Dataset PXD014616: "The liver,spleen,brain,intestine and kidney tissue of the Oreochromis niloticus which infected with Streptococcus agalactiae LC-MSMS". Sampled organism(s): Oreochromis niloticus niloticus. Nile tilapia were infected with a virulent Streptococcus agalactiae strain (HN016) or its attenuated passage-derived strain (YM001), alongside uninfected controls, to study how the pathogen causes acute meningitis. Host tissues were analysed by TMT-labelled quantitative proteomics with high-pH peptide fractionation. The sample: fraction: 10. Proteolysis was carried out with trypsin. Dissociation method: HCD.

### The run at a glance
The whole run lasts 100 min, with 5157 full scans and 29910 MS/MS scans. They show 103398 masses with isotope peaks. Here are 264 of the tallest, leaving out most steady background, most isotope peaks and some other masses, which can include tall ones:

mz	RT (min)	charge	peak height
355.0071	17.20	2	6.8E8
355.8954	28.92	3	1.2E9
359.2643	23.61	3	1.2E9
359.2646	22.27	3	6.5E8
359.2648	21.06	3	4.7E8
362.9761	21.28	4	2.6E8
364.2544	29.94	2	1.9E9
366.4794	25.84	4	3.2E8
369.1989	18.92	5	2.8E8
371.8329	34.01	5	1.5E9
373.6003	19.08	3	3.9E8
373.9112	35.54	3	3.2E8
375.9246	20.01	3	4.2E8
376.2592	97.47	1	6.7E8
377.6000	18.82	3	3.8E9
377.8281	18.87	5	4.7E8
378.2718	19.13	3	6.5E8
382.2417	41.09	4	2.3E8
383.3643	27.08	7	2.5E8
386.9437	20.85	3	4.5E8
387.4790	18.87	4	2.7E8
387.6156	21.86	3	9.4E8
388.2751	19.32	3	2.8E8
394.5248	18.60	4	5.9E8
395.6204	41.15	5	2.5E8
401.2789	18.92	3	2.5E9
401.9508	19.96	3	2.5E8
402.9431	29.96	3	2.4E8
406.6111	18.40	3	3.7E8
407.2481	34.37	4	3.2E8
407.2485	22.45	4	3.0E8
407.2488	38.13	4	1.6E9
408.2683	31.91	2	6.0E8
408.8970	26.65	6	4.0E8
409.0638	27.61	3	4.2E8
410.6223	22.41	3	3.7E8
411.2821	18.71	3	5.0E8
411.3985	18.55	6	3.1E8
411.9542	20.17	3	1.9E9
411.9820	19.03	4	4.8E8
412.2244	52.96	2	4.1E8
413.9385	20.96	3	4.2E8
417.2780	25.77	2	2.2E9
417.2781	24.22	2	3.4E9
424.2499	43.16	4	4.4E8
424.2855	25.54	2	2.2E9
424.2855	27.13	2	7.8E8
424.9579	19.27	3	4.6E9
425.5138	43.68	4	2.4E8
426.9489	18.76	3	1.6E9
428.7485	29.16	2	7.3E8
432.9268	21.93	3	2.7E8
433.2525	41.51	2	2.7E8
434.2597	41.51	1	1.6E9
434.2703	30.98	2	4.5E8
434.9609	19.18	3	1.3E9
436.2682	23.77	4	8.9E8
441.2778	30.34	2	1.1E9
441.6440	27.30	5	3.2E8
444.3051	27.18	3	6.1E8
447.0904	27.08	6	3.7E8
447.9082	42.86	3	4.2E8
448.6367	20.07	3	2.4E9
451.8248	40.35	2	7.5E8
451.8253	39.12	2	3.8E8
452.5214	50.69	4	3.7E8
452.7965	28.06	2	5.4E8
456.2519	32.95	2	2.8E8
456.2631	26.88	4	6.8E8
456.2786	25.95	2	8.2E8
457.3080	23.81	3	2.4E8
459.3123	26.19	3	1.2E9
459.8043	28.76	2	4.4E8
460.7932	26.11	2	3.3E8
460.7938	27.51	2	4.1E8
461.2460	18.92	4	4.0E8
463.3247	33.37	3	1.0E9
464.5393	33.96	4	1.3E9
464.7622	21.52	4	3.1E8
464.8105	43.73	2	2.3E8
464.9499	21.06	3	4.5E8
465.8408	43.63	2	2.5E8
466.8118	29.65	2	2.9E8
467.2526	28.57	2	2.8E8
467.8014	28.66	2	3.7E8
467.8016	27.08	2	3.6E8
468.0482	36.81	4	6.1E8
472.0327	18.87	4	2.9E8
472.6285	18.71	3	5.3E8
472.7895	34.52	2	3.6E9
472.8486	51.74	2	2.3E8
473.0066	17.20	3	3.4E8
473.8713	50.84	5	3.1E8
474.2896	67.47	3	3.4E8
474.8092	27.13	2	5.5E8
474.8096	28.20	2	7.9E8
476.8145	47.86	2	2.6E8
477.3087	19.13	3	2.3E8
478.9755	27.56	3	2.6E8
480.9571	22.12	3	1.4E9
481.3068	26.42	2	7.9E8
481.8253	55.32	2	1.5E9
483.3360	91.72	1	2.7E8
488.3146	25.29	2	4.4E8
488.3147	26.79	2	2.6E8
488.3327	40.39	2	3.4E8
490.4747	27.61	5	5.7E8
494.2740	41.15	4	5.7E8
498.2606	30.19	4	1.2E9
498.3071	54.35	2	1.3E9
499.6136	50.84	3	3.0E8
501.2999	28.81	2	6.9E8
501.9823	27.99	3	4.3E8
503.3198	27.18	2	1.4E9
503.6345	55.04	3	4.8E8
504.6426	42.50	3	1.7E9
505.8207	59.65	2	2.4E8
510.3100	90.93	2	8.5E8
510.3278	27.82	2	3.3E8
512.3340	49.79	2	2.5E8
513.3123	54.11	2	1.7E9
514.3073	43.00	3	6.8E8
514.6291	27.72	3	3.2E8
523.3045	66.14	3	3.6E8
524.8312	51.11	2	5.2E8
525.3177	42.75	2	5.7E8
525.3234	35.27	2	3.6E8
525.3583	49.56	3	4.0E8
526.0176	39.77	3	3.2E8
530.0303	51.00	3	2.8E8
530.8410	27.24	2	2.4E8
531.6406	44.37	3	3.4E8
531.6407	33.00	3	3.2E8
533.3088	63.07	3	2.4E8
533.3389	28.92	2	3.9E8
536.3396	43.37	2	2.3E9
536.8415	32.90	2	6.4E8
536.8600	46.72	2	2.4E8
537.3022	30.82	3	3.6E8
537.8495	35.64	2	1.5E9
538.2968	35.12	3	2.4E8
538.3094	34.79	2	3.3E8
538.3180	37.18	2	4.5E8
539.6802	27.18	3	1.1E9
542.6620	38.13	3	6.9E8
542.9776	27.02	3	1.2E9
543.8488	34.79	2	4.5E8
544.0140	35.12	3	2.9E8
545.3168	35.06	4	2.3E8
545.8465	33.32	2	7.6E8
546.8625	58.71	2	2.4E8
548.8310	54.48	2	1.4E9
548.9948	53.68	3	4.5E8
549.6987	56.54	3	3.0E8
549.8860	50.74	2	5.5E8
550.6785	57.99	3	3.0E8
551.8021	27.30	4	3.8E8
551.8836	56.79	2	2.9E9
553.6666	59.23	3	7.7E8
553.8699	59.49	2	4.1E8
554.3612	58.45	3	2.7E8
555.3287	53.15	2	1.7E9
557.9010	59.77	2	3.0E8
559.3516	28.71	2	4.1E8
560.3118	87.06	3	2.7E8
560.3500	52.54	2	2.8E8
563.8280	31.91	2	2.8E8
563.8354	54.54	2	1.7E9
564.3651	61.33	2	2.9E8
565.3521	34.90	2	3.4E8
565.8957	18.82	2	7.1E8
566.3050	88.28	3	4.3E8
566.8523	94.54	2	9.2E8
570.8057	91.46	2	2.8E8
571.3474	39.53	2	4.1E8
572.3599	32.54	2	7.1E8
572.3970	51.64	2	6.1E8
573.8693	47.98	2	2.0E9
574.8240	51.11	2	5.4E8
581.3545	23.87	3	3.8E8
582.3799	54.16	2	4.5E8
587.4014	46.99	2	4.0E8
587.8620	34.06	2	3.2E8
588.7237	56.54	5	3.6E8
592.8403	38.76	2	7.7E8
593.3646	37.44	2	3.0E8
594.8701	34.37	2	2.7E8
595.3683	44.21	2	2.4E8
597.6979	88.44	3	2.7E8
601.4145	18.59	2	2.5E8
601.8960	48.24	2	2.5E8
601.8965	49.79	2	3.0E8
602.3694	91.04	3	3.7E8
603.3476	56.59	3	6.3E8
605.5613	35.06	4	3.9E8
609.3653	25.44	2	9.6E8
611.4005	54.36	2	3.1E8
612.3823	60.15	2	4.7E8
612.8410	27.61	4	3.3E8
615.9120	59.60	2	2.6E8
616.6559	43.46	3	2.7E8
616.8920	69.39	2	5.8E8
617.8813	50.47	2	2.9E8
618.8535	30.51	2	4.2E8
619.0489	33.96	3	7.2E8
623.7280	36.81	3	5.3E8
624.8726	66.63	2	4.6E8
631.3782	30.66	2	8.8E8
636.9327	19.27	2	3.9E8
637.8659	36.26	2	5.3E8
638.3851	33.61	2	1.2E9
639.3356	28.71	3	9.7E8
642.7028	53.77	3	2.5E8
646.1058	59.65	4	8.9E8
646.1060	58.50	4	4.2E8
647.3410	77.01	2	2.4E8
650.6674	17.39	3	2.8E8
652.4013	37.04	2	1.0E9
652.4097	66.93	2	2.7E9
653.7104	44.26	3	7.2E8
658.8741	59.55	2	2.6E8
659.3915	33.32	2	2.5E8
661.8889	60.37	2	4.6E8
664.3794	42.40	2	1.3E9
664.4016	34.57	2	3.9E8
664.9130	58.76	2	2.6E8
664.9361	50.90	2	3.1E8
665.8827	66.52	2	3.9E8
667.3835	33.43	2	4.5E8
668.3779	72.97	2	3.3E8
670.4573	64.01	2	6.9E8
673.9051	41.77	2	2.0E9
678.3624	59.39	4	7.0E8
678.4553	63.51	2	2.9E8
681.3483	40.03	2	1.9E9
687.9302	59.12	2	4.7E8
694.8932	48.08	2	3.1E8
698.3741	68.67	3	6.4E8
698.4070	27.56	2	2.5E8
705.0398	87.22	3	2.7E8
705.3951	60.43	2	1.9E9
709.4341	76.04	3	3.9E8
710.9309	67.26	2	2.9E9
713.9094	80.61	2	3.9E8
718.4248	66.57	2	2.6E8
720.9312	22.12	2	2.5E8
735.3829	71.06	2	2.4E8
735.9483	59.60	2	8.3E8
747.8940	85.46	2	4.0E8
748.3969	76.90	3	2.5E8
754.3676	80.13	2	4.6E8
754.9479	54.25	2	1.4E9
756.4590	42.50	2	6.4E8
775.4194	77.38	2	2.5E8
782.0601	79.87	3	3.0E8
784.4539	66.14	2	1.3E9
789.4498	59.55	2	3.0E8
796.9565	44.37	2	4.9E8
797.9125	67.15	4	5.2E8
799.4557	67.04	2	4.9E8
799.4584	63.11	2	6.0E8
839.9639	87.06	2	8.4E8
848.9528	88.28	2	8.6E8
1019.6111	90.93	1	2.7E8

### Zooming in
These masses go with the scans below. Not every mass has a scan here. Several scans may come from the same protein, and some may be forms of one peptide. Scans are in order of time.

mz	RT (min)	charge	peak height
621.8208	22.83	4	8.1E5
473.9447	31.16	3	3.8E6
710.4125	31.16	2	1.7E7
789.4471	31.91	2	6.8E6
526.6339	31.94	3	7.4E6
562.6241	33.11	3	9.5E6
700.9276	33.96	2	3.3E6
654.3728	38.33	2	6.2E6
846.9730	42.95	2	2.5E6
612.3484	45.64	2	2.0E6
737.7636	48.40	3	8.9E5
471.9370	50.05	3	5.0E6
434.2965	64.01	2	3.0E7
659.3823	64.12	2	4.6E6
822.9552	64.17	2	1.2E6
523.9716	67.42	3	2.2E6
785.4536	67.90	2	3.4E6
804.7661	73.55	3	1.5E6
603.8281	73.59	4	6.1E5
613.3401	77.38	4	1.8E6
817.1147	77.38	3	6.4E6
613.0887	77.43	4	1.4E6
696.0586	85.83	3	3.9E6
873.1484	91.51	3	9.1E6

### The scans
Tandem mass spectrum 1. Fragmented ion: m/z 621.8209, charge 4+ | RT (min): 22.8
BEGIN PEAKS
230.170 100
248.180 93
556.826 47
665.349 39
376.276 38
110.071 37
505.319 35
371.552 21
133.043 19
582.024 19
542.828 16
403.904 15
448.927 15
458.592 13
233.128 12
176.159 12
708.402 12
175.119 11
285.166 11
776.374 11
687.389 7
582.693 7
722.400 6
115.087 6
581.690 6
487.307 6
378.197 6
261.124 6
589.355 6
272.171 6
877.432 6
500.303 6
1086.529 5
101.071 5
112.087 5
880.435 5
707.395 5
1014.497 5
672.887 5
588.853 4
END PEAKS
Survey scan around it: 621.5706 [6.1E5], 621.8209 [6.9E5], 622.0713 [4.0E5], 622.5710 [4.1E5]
Putative peptide: [+229.1629]-THTGEK[+229.1629]PYAC[+57.0215]SQC[+57.0215]EK[+229.1629] picked at isotope +1
Conf.: 99%
Source protein: Transcriptional repressor CTCF (CTCF, A0A669C5Q2)
Peaks accounted for: 230.170 -> cleaved tag; 556.826 -> b_6++; 665.349 -> y_3; 376.276 -> y_1; 110.071 -> H immonium; 505.319 -> y_2; 371.552 -> b_6+++; 133.043 -> C(cam) immonium; 403.904 -> b_7+++; 233.128 -> internal PY-CO; 285.166 -> b_3++; 776.374 -> y_4-NH3; 722.400 -> b_9++; 487.307 -> y_2-H2O; 378.197 -> b_5++; 261.124 -> internal PY; 101.071 -> Q immonium; 880.435 -> y_5

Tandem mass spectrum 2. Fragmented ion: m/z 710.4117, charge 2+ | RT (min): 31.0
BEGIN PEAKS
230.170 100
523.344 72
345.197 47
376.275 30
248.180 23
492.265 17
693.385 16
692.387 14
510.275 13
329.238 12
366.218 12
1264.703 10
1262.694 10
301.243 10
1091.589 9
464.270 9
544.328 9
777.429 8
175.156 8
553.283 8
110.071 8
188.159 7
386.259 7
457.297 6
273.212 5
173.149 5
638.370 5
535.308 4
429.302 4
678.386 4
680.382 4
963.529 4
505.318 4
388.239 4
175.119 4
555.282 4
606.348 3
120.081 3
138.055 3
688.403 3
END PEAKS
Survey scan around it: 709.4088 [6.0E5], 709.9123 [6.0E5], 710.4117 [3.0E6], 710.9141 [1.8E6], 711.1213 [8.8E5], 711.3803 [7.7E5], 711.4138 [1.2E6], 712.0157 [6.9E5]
Putative peptide: [+229.1629]-VGASVGNTEK[+229.1629]
Conf.: 99%
Source protein: PDZ and LIM domain 1 (elfin) (PDLIM1, I3JVU1)
Peaks accounted for: 230.170 -> cleaved tag; 376.275 -> y_1; 329.238 -> b_1; 301.243 -> a_1; 1091.589 -> y_9; 544.328 -> b_4; 777.429 -> y_5; 386.259 -> b_2; 457.297 -> b_3; 429.302 -> a_3; 963.529 -> y_7; 505.318 -> y_2

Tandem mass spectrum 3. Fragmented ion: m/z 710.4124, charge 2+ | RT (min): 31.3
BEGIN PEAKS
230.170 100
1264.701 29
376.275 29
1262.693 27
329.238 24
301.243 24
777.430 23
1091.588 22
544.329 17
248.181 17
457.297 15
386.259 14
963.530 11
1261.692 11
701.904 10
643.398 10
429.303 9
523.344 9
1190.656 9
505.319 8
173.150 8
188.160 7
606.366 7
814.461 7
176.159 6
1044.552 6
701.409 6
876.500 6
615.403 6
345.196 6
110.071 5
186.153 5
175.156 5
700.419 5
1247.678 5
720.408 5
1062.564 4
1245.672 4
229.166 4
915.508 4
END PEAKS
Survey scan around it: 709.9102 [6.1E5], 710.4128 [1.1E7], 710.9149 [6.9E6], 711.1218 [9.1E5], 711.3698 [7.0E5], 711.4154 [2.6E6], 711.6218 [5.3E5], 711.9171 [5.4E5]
Same precursor as scan 2 and at about the same time. The peaks in common include scan 2's b_2, b_3, b_4, y_1, y_2, y_5, y_7 and y_9.
Putative peptide: [+229.1629]-VGASVGNTEK[+229.1629]
Conf.: 99%
Source protein: PDZ and LIM domain 1 (elfin) (PDLIM1, I3JVU1)
Peaks accounted for: 230.170 -> cleaved tag; 376.275 -> y_1; 329.238 -> b_1; 301.243 -> a_1; 777.430 -> y_5; 1091.588 -> y_9; 544.329 -> b_4; 457.297 -> b_3; 386.259 -> b_2; 963.530 -> y_7; 701.904 -> p-NH3++; 643.398 -> b_5; 429.303 -> a_3; 505.319 -> y_2; 606.366 -> y_3; 814.461 -> b_7; 1044.552 -> b_9; 701.409 -> p-H2O++; 876.500 -> y_6; 615.403 -> a_5; 700.419 -> b_6; 720.408 -> y_4; 915.508 -> b_8

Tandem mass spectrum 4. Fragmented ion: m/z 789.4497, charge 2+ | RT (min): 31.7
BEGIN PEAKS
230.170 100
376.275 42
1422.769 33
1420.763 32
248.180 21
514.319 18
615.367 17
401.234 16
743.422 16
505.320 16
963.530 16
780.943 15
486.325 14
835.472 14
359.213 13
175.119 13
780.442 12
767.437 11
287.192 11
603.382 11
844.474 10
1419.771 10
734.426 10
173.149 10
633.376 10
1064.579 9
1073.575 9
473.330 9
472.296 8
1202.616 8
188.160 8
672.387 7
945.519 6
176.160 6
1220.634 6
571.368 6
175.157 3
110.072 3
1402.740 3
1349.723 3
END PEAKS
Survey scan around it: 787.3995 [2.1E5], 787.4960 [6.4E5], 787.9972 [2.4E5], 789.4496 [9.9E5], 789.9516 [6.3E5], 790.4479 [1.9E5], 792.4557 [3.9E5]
Putative peptide: [+229.1629]-GGGLTGATTQEK[+229.1629]
Conf.: 99%
Source protein: TAP binding protein (tapasin), tandem duplicate 2 (tapbp.1, I3JNX2)
Peaks accounted for: 230.170 -> cleaved tag; 376.275 -> y_1; 514.319 -> b_4; 615.367 -> b_5; 401.234 -> b_3; 743.422 -> b_7; 505.320 -> y_2; 963.530 -> y_7; 780.943 -> p-H2O++ isotope; 486.325 -> a_4; 835.472 -> y_5; 780.442 -> p-H2O++; 287.192 -> b_1; 844.474 -> b_8; 734.426 -> y_4; 633.376 -> y_3; 1064.579 -> y_8; 1073.575 -> b_10; 1202.616 -> b_11; 672.387 -> b_6; 945.519 -> b_9

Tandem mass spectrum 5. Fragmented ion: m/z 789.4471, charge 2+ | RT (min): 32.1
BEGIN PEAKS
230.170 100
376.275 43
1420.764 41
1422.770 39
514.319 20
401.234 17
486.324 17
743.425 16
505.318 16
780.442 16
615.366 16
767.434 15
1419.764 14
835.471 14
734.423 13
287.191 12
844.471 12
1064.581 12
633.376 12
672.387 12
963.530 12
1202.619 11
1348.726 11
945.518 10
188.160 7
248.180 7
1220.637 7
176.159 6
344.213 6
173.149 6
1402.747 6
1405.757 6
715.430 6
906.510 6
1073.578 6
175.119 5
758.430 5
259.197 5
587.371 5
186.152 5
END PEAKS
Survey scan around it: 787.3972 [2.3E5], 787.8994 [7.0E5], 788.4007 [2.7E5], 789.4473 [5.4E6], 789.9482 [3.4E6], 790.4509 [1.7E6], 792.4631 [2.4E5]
The same precursor as scan 4 and at about the same time. Shared peaks include scan 4's b_11, y_1, y_2, y_3, y_4, y_5, y_7 and y_8.
Putative peptide: [+229.1629]-GGGLTGATTQEK[+229.1629]
Conf.: 99%
Source protein: TAP binding protein (tapasin), tandem duplicate 2 (tapbp.1, I3JNX2)
Peaks accounted for: 230.170 -> cleaved tag; 376.275 -> y_1; 514.319 -> b_4; 401.234 -> b_3; 486.324 -> a_4; 743.425 -> b_7; 505.318 -> y_2; 780.442 -> p-H2O++; 615.366 -> b_5; 835.471 -> y_5; 734.423 -> y_4; 287.191 -> b_1; 844.471 -> b_8; 1064.581 -> y_8; 633.376 -> y_3; 672.387 -> b_6; 963.530 -> y_7; 1202.619 -> b_11; 945.518 -> b_9; 344.213 -> b_2; 715.430 -> a_7; 906.510 -> y_6; 1073.578 -> b_10; 259.197 -> a_1; 587.371 -> a_5

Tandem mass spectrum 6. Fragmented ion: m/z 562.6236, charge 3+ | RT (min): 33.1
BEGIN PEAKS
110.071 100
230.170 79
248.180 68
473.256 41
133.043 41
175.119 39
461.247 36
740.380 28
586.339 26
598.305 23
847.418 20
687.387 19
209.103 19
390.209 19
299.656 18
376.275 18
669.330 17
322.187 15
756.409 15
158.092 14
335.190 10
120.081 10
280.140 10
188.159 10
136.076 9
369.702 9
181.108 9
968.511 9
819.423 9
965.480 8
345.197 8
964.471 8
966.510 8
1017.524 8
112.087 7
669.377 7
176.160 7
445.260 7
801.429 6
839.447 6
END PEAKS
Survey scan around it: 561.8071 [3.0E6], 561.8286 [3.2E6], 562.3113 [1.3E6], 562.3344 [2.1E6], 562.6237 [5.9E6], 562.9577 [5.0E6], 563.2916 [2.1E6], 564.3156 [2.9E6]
Putative peptide: [+229.1629]-GGELTC[+57.0215]VAAHAGGTR
Conf.: 99%
Source protein: TAP binding protein (tapasin), tandem duplicate 2 (tapbp.1, I3JNX2)
Peaks accounted for: 110.071 -> H immonium; 230.170 -> cleaved tag; 473.256 -> b_3; 133.043 -> C(cam) immonium; 175.119 -> y_1; 461.247 -> y_5; 740.380 -> y_8; 586.339 -> b_4; 598.305 -> y_6; 847.418 -> b_6; 687.387 -> b_5; 209.103 -> internal AH; 390.209 -> y_4; 299.656 -> y_6++; 158.092 -> y_1-NH3; 280.140 -> internal AAH; 181.108 -> internal AH-CO; 819.423 -> a_6; 1017.524 -> b_8; 112.087 -> R-NH3 immonium; 669.377 -> b_5-H2O; 445.260 -> a_3; 839.447 -> y_9

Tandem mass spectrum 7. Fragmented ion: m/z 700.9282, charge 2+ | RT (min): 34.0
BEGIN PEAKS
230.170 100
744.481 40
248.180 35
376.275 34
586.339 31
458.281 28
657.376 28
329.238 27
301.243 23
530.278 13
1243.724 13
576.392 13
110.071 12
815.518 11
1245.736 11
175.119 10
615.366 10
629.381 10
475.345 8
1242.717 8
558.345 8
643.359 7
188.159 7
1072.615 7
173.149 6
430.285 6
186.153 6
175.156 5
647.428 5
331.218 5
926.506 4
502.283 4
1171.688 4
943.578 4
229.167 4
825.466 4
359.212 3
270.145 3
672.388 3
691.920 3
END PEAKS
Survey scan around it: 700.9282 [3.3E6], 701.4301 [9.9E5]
Putative peptide: [+229.1629]-VEQAPATVK[+229.1629]
Conf.: 99%
Source protein: Kinectin 1 (KTN1, A0A669EL18)
Peaks accounted for: 230.170 -> cleaved tag; 744.481 -> y_5; 376.275 -> y_1; 586.339 -> b_3; 458.281 -> b_2; 657.376 -> b_4; 329.238 -> b_1; 301.243 -> a_1; 576.392 -> y_3; 815.518 -> y_6; 629.381 -> a_4; 475.345 -> y_2; 558.345 -> a_3; 1072.615 -> y_8; 430.285 -> a_2; 647.428 -> y_4; 926.506 -> b_7; 943.578 -> y_7; 825.466 -> b_6; 270.145 -> internal PAT; 691.920 -> p-H2O++

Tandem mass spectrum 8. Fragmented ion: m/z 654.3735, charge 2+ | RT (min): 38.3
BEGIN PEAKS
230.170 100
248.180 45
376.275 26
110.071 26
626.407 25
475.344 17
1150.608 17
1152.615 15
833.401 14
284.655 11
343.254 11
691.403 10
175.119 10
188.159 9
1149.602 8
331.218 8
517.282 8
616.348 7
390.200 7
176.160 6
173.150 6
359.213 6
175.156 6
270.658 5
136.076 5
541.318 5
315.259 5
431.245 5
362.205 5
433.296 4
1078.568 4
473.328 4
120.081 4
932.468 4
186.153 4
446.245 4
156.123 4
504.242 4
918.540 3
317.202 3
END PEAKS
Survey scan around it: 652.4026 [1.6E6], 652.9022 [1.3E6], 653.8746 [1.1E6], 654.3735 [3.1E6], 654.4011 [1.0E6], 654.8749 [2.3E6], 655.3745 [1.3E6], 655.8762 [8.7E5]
Putative peptide: [+229.1629]-ELGSMQGK[+229.1629]
Conf.: 70%
Source protein: Kinectin 1 (KTN1, A0A669EL18), if the peptide is right
Peaks accounted for: 230.170 -> cleaved tag; 376.275 -> y_1; 331.218 -> a_1; 616.348 -> b_4; 359.213 -> b_1; 433.296 -> y_2; 932.468 -> b_7

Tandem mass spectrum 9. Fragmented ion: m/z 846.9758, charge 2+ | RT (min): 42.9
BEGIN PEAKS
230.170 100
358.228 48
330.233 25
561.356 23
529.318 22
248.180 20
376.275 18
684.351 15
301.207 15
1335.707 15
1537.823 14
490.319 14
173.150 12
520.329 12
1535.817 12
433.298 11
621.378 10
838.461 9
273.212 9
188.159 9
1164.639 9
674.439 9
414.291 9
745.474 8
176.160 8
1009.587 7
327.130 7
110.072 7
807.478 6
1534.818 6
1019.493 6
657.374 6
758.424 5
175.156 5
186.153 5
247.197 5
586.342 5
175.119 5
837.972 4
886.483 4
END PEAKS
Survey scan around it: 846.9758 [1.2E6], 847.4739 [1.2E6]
Putative peptide: [+229.1629]-ALDGATQSVTSGK[+229.1629]
Conf.: 99%
Source protein: Kinectin 1 (KTN1, A0A669EL18)
Peaks accounted for: 230.170 -> cleaved tag; 529.318 -> b_3; 376.275 -> y_1; 301.207 -> b_1; 520.329 -> y_3; 433.298 -> y_2; 621.378 -> y_4; 838.461 -> p-NH3++; 273.212 -> a_1; 1164.639 -> y_10; 414.291 -> b_2; 807.478 -> y_6; 657.374 -> b_5; 758.424 -> b_6; 586.342 -> b_4; 837.972 -> p-H2O++; 886.483 -> b_7

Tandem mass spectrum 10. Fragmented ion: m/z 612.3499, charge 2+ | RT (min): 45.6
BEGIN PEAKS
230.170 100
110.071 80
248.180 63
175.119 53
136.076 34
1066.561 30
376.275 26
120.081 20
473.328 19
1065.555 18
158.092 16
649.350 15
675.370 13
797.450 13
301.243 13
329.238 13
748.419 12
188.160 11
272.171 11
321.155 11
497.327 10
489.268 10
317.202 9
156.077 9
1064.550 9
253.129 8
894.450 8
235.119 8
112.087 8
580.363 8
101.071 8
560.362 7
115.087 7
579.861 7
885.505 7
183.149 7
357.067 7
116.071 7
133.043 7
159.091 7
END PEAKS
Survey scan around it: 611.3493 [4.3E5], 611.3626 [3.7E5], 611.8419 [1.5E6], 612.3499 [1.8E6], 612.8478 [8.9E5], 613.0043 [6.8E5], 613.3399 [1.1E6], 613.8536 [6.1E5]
Putative peptide: [+229.1629]-SFGQVISTR
Conf.: 85%
Also possible: [+229.1629]-VC[+57.0215]VSPIYR picked at isotope +1 - 10%
Source protein: RNA binding motif, single stranded interacting protein 2a (LOC100707164, A0A669CF49)
Peaks accounted for (top candidate): 230.170 -> cleaved tag; 175.119 -> y_1; 120.081 -> F immonium; 158.092 -> y_1-NH3; 649.350 -> b_4; 748.419 -> b_5; 317.202 -> b_1; 112.087 -> R-NH3 immonium; 101.071 -> Q immonium

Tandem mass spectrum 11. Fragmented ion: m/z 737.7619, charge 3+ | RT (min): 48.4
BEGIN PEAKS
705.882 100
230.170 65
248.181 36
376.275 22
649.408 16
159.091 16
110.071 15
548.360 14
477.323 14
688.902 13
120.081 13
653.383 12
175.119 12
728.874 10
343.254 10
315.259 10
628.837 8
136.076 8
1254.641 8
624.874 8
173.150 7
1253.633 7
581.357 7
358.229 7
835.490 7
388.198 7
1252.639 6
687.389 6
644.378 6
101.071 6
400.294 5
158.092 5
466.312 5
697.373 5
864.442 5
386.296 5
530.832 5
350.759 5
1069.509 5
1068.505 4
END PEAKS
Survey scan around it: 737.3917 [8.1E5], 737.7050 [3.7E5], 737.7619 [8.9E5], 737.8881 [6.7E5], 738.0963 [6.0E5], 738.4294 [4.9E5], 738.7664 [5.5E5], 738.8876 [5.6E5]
Putative peptide: [+229.1629]-K[+229.1629]IVC[+57.0215]TTSGAWTATK[+229.1629]
Conf.: 99%
Source protein: Beta-2-glycoprotein 1 (APOH, I3JH19)
Peaks accounted for: 230.170 -> cleaved tag; 376.275 -> y_1; 649.408 -> y_4; 159.091 -> W immonium; 548.360 -> y_3; 477.323 -> y_2; 688.902 -> b_9++; 653.383 -> b_8++; 624.874 -> b_7++; 581.357 -> b_6++; 835.490 -> y_5; 644.378 -> b_8-H2O++; 400.294 -> b_3++; 530.832 -> b_5++; 350.759 -> b_2++

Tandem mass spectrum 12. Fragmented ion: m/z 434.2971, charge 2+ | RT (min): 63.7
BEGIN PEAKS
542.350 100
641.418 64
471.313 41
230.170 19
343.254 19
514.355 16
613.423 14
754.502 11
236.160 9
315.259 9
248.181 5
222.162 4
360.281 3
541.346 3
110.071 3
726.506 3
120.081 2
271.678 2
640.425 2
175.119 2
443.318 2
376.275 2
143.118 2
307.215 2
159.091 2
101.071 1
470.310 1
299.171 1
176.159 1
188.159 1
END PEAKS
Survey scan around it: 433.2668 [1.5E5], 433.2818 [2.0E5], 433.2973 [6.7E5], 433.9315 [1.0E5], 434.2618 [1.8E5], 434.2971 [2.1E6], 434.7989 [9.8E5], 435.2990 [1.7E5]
Putative peptide: none found

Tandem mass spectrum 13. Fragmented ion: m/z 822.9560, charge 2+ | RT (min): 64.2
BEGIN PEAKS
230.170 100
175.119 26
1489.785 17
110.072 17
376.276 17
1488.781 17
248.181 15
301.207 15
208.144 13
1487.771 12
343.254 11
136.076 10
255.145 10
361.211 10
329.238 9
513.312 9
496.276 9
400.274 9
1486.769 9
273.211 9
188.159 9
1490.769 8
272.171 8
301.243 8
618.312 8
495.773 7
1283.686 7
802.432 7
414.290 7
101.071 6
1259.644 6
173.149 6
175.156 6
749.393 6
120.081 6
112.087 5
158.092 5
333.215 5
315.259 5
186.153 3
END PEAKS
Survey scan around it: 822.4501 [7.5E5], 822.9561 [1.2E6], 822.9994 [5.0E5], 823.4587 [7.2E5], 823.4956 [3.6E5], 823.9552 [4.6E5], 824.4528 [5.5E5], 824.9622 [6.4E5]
Putative peptide: [+229.1629]-MQELALSEGALPR picked at isotope +1
Conf.: 90%
Peaks accounted for: 230.170 -> cleaved tag; 175.119 -> y_1; 255.145 -> y_2-NH3; 361.211 -> b_1; 513.312 -> y_5; 272.171 -> y_2; 618.312 -> b_3; 1283.686 -> y_12; 802.432 -> b_5; 101.071 -> Q immonium; 1259.644 -> b_10; 112.087 -> R-NH3 immonium; 158.092 -> y_1-NH3; 333.215 -> a_1

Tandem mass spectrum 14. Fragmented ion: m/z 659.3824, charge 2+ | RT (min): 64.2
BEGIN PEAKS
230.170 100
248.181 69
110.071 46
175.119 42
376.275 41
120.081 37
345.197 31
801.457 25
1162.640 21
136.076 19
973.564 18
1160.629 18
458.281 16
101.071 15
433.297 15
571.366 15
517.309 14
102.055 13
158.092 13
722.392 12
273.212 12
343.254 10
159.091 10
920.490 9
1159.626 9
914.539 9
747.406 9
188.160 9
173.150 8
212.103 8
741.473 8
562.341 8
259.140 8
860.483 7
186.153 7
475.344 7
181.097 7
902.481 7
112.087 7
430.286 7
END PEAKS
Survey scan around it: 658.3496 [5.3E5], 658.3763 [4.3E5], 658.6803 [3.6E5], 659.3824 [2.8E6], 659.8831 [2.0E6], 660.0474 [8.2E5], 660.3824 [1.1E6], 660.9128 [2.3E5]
Putative peptide: [+229.1629]-DLLTELQTR
Conf.: 99%
Source protein: Kinectin 1 (KTN1, A0A669EL18)
Peaks accounted for: 230.170 -> cleaved tag; 175.119 -> y_1; 345.197 -> b_1; 801.457 -> b_5; 973.564 -> y_8; 458.281 -> b_2; 101.071 -> Q immonium; 571.366 -> b_3; 517.309 -> y_4; 102.055 -> E immonium; 158.092 -> y_1-NH3; 914.539 -> b_6; 747.406 -> y_6; 259.140 -> y_2-NH3; 860.483 -> y_7; 112.087 -> R-NH3 immonium; 430.286 -> a_2

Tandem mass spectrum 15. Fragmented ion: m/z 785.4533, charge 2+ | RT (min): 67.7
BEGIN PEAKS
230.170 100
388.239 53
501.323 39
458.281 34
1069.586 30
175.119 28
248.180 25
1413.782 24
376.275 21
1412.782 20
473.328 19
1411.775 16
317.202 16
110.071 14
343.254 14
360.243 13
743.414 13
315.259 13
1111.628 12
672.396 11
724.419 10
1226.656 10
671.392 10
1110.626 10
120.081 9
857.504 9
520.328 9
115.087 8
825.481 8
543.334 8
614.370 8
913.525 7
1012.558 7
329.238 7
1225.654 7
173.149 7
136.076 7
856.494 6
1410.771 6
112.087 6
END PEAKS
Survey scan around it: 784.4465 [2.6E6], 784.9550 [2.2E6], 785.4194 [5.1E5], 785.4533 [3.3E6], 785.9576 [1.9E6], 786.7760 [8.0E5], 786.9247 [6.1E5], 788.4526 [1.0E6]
Putative peptide: [+229.1629]-SALPFTGFGSK[+229.1629]
Conf.: 99%
Source protein: PDZ and LIM domain 1 (elfin) (PDLIM1, I3JVU1)
Peaks accounted for: 230.170 -> cleaved tag; 388.239 -> b_2; 501.323 -> b_3; 1069.586 -> y_8; 376.275 -> y_1; 473.328 -> a_3; 317.202 -> b_1; 360.243 -> a_2; 724.419 -> y_5; 120.081 -> F immonium; 520.328 -> y_3
Likely also present: [+229.1629]-IDVGEIGPQALAR [z=2] - 175.119 -> y_1; 458.281 -> b_2; 614.370 -> b_4; 743.414 -> b_5; 856.494 -> b_6; 1110.626 -> y_11; 1225.654 -> y_12

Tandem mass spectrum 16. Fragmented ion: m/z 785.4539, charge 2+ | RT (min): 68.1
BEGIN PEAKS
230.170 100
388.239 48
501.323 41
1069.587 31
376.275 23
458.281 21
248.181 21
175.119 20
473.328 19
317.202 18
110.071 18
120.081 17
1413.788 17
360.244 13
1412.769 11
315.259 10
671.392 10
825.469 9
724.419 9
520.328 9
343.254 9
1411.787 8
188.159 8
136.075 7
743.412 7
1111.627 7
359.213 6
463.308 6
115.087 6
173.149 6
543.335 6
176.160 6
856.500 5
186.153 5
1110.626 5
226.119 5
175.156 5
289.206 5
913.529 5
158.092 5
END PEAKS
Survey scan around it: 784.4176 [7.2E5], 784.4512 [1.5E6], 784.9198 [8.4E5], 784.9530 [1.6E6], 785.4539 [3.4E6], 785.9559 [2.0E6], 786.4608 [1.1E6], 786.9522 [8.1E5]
The same precursor as scan 15 and at about the same time. Shared peaks include scan 15's b_1, b_2, b_3, y_1, y_3, y_5 and y_8.
Putative peptide: [+229.1629]-SALPFTGFGSK[+229.1629]
Conf.: 99%
Source protein: PDZ and LIM domain 1 (elfin) (PDLIM1, I3JVU1)
Peaks accounted for: 230.170 -> cleaved tag; 388.239 -> b_2; 501.323 -> b_3; 1069.587 -> y_8; 376.275 -> y_1; 473.328 -> a_3; 317.202 -> b_1; 120.081 -> F immonium; 360.244 -> a_2; 825.469 -> y_6; 724.419 -> y_5; 520.328 -> y_3; 463.308 -> y_2; 289.206 -> a_1

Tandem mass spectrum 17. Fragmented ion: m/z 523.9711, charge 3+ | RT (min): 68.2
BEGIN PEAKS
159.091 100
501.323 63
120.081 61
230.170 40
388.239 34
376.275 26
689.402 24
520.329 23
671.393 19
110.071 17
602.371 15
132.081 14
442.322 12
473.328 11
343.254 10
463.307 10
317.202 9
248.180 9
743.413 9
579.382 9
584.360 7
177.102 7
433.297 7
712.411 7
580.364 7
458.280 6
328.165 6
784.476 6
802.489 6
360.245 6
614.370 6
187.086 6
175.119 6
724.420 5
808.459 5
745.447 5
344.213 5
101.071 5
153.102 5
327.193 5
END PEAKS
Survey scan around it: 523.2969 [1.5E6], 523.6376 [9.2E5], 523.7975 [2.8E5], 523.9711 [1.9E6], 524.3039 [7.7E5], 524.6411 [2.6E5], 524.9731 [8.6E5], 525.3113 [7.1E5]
Same neutral mass as scan 15, at another charge and at about the same time. The peaks in common include that scan's b_1, b_2, b_3, y_1, y_3 and y_5.
Putative peptide: [+229.1629]-SALPFTGFGSK[+229.1629]
Conf.: 99%
Source protein: PDZ and LIM domain 1 (elfin) (PDLIM1, I3JVU1)
Peaks accounted for: 501.323 -> b_3; 120.081 -> F immonium; 230.170 -> cleaved tag; 388.239 -> b_2; 376.275 -> y_1; 520.329 -> y_3; 473.328 -> a_3; 463.307 -> y_2; 317.202 -> b_1; 580.364 -> b_4-H2O; 360.245 -> a_2; 724.420 -> y_5; 745.447 -> b_5

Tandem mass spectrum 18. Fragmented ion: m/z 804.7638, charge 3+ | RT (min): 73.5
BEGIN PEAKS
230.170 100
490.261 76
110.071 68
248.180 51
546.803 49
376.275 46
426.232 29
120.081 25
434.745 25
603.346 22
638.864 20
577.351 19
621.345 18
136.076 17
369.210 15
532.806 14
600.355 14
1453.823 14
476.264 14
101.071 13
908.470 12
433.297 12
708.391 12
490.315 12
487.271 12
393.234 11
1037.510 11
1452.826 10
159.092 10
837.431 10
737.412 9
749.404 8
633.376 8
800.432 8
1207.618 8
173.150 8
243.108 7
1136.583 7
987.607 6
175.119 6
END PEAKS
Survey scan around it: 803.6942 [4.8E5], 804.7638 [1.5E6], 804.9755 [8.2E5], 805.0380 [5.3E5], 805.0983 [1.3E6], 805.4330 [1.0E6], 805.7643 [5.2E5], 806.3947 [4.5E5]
Putative peptide: [+229.1629]-QELHNQLLAVEAEMSNK[+229.1629]
Conf.: 90%
Source protein: Kinectin 1 (KTN1, A0A669EL18)
Peaks accounted for: 230.170 -> cleaved tag; 490.261 -> b_6++; 110.071 -> H immonium; 546.803 -> b_7++; 376.275 -> y_1; 426.232 -> b_5++; 603.346 -> b_8++; 638.864 -> b_9++; 577.351 -> y_3; 369.210 -> b_4++; 600.355 -> b_3; 101.071 -> Q immonium; 908.470 -> y_6; 708.391 -> y_4; 490.315 -> y_2; 487.271 -> b_2; 1037.510 -> y_7; 837.431 -> y_5; 737.412 -> b_4; 1207.618 -> y_9; 243.108 -> internal NQ; 1136.583 -> y_8

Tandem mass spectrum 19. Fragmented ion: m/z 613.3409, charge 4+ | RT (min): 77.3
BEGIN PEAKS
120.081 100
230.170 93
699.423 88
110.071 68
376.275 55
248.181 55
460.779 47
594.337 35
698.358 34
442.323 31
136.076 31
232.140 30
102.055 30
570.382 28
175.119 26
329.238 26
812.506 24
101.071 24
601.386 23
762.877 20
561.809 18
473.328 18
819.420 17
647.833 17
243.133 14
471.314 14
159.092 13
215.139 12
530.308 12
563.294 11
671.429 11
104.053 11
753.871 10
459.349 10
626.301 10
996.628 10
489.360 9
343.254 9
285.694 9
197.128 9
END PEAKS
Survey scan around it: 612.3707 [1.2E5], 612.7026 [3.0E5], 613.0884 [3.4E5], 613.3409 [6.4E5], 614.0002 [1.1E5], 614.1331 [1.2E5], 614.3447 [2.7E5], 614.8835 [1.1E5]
Putative peptide: [+229.1629]-VLQEILETGDSDK[+229.1629]PSGFR picked at isotope +1
Conf.: 99%
Source protein: PDZ and LIM domain 1 (elfin) (PDLIM1, I3JVU1)
Peaks accounted for: 120.081 -> F immonium; 230.170 -> cleaved tag; 699.423 -> b_4; 460.779 -> y_6++; 698.358 -> y_11++; 442.323 -> b_2; 102.055 -> E immonium; 570.382 -> b_3; 175.119 -> y_1; 329.238 -> b_1; 812.506 -> b_5; 101.071 -> Q immonium; 762.877 -> y_12++; 561.809 -> y_8++; 819.420 -> y_13++; 647.833 -> y_10++; 243.133 -> internal EI; 215.139 -> internal EI-CO; 563.294 -> y_5; 671.429 -> a_4; 753.871 -> y_12-H2O++

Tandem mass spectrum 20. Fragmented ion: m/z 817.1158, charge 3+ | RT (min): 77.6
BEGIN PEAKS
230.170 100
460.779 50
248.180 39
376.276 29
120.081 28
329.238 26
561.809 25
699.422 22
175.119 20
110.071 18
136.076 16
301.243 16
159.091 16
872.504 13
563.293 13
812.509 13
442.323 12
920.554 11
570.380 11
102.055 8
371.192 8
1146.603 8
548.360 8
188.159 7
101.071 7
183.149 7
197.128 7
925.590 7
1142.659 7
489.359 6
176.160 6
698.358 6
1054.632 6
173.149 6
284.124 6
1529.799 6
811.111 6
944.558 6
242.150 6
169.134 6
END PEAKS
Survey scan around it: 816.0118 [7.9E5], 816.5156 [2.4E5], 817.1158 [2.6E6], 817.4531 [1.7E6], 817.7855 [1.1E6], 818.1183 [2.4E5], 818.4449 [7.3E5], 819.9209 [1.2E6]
Putative peptide: [+229.1629]-VLQEILETGDSDK[+229.1629]PSGFR
Conf.: 99%
Source protein: PDZ and LIM domain 1 (elfin) (PDLIM1, I3JVU1)
Peaks accounted for: 230.170 -> cleaved tag; 460.779 -> y_6++; 120.081 -> F immonium; 329.238 -> b_1; 561.809 -> y_8++; 699.422 -> b_4; 175.119 -> y_1; 301.243 -> a_1; 563.293 -> y_5; 812.509 -> b_5; 442.323 -> b_2; 920.554 -> y_6; 570.380 -> b_3; 102.055 -> E immonium; 371.192 -> internal LQE; 101.071 -> Q immonium; 925.590 -> b_6; 698.358 -> y_11++; 1054.632 -> b_7; 1529.799 -> b_12; 811.111 -> p-H2O+++; 242.150 -> internal LQ

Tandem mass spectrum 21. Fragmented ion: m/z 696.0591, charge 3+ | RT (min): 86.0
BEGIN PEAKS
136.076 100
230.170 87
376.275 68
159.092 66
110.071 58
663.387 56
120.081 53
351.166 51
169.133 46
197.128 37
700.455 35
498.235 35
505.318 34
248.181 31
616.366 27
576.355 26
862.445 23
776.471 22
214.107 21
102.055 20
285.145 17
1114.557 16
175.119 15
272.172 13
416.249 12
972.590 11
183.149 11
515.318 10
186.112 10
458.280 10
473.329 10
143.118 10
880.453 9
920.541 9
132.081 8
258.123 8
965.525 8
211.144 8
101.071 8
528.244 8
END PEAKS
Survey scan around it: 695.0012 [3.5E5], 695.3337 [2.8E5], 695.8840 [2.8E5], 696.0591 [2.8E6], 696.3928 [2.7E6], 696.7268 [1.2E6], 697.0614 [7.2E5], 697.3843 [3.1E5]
Putative peptide: [+229.1629]-WVTPLSEELFNLRPR
Conf.: 90%
Source protein: NADH dehydrogenase [ubiquinone] 1 alpha subcomplex subunit 13 (NDUFA13, I3JV91)
Peaks accounted for: 230.170 -> cleaved tag; 159.092 -> W immonium; 120.081 -> F immonium; 616.366 -> b_3; 102.055 -> E immonium; 175.119 -> y_1; 272.172 -> y_2; 416.249 -> b_1; 515.318 -> b_2; 458.280 -> y_7++

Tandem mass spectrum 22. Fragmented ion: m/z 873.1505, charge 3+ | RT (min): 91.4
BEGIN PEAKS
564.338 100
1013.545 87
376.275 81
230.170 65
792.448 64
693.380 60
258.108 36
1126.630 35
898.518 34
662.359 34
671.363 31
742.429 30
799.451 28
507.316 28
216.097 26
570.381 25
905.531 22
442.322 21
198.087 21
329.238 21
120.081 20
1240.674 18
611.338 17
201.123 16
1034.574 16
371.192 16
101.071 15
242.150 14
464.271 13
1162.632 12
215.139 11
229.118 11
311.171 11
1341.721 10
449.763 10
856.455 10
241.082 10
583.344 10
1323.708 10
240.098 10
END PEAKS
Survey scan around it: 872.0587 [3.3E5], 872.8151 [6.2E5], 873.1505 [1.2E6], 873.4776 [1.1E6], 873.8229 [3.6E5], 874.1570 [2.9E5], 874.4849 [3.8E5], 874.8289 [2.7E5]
Putative peptide: not identified

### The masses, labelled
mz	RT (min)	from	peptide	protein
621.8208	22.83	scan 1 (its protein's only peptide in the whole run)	[+229.1629]-THTGEK[+229.1629]PYAC[+57.0215]SQC[+57.0215]EK[+229.1629] picked at isotope +1	CTCF (rests on one peptide)
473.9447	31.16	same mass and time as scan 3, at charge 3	[+229.1629]-VGASVGNTEK[+229.1629]	PDLIM1
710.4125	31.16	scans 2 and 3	[+229.1629]-VGASVGNTEK[+229.1629]	PDLIM1
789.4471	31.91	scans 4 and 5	[+229.1629]-GGGLTGATTQEK[+229.1629]	tapbp.1
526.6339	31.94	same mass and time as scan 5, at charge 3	[+229.1629]-GGGLTGATTQEK[+229.1629]	tapbp.1
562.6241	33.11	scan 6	[+229.1629]-GGELTC[+57.0215]VAAHAGGTR	tapbp.1
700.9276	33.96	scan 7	[+229.1629]-VEQAPATVK[+229.1629]	KTN1
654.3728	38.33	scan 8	[+229.1629]-ELGSMQGK[+229.1629] (uncertain)	KTN1, if the peptide is right
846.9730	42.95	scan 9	[+229.1629]-ALDGATQSVTSGK[+229.1629]	KTN1
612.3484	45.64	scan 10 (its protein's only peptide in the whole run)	[+229.1629]-SFGQVISTR	RNA binding motif, single stranded interacting protein 2a (A0A669CF49) (rests on one peptide)
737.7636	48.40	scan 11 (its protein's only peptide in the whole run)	[+229.1629]-K[+229.1629]IVC[+57.0215]TTSGAWTATK[+229.1629]	APOH (rests on one peptide)
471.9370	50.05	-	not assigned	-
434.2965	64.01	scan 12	not assigned	-
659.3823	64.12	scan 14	[+229.1629]-DLLTELQTR	KTN1
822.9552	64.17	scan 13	[+229.1629]-MQELALSEGALPR picked at isotope +1	-
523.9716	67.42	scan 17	[+229.1629]-SALPFTGFGSK[+229.1629]	PDLIM1
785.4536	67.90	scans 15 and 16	[+229.1629]-SALPFTGFGSK[+229.1629]	PDLIM1
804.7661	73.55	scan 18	[+229.1629]-QELHNQLLAVEAEMSNK[+229.1629]	KTN1
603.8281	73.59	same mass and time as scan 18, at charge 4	[+229.1629]-QELHNQLLAVEAEMSNK[+229.1629]	KTN1
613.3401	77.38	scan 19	[+229.1629]-VLQEILETGDSDK[+229.1629]PSGFR picked at isotope +1	PDLIM1
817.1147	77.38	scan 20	[+229.1629]-VLQEILETGDSDK[+229.1629]PSGFR	PDLIM1
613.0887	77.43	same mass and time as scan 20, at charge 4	[+229.1629]-VLQEILETGDSDK[+229.1629]PSGFR	PDLIM1
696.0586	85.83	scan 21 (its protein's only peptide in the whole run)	[+229.1629]-WVTPLSEELFNLRPR	NDUFA13 (rests on one peptide)
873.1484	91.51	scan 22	not assigned	-

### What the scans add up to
- Scans 2, 3, 15, 16, 17, 19 and 20: 3 peptides of PDZ and LIM domain 1 (elfin) (PDLIM1, I3JVU1). These scans cover residues 115-125, 205-222 and 231-240 of its 313 residues.
- Scans 4, 5 and 6: 2 peptides of TAP binding protein (tapasin), tandem duplicate 2 (tapbp.1, I3JNX2). These scans cover residues 42-53 and 373-387 of its 443 residues.
- Scans 7, 9, 14 and 18: 4 peptides of Kinectin 1 (KTN1, A0A669EL18). These scans cover residues 243-251, 262-274, 567-583 and 1137-1145 of its 1289 residues. Scan 8 may belong here too.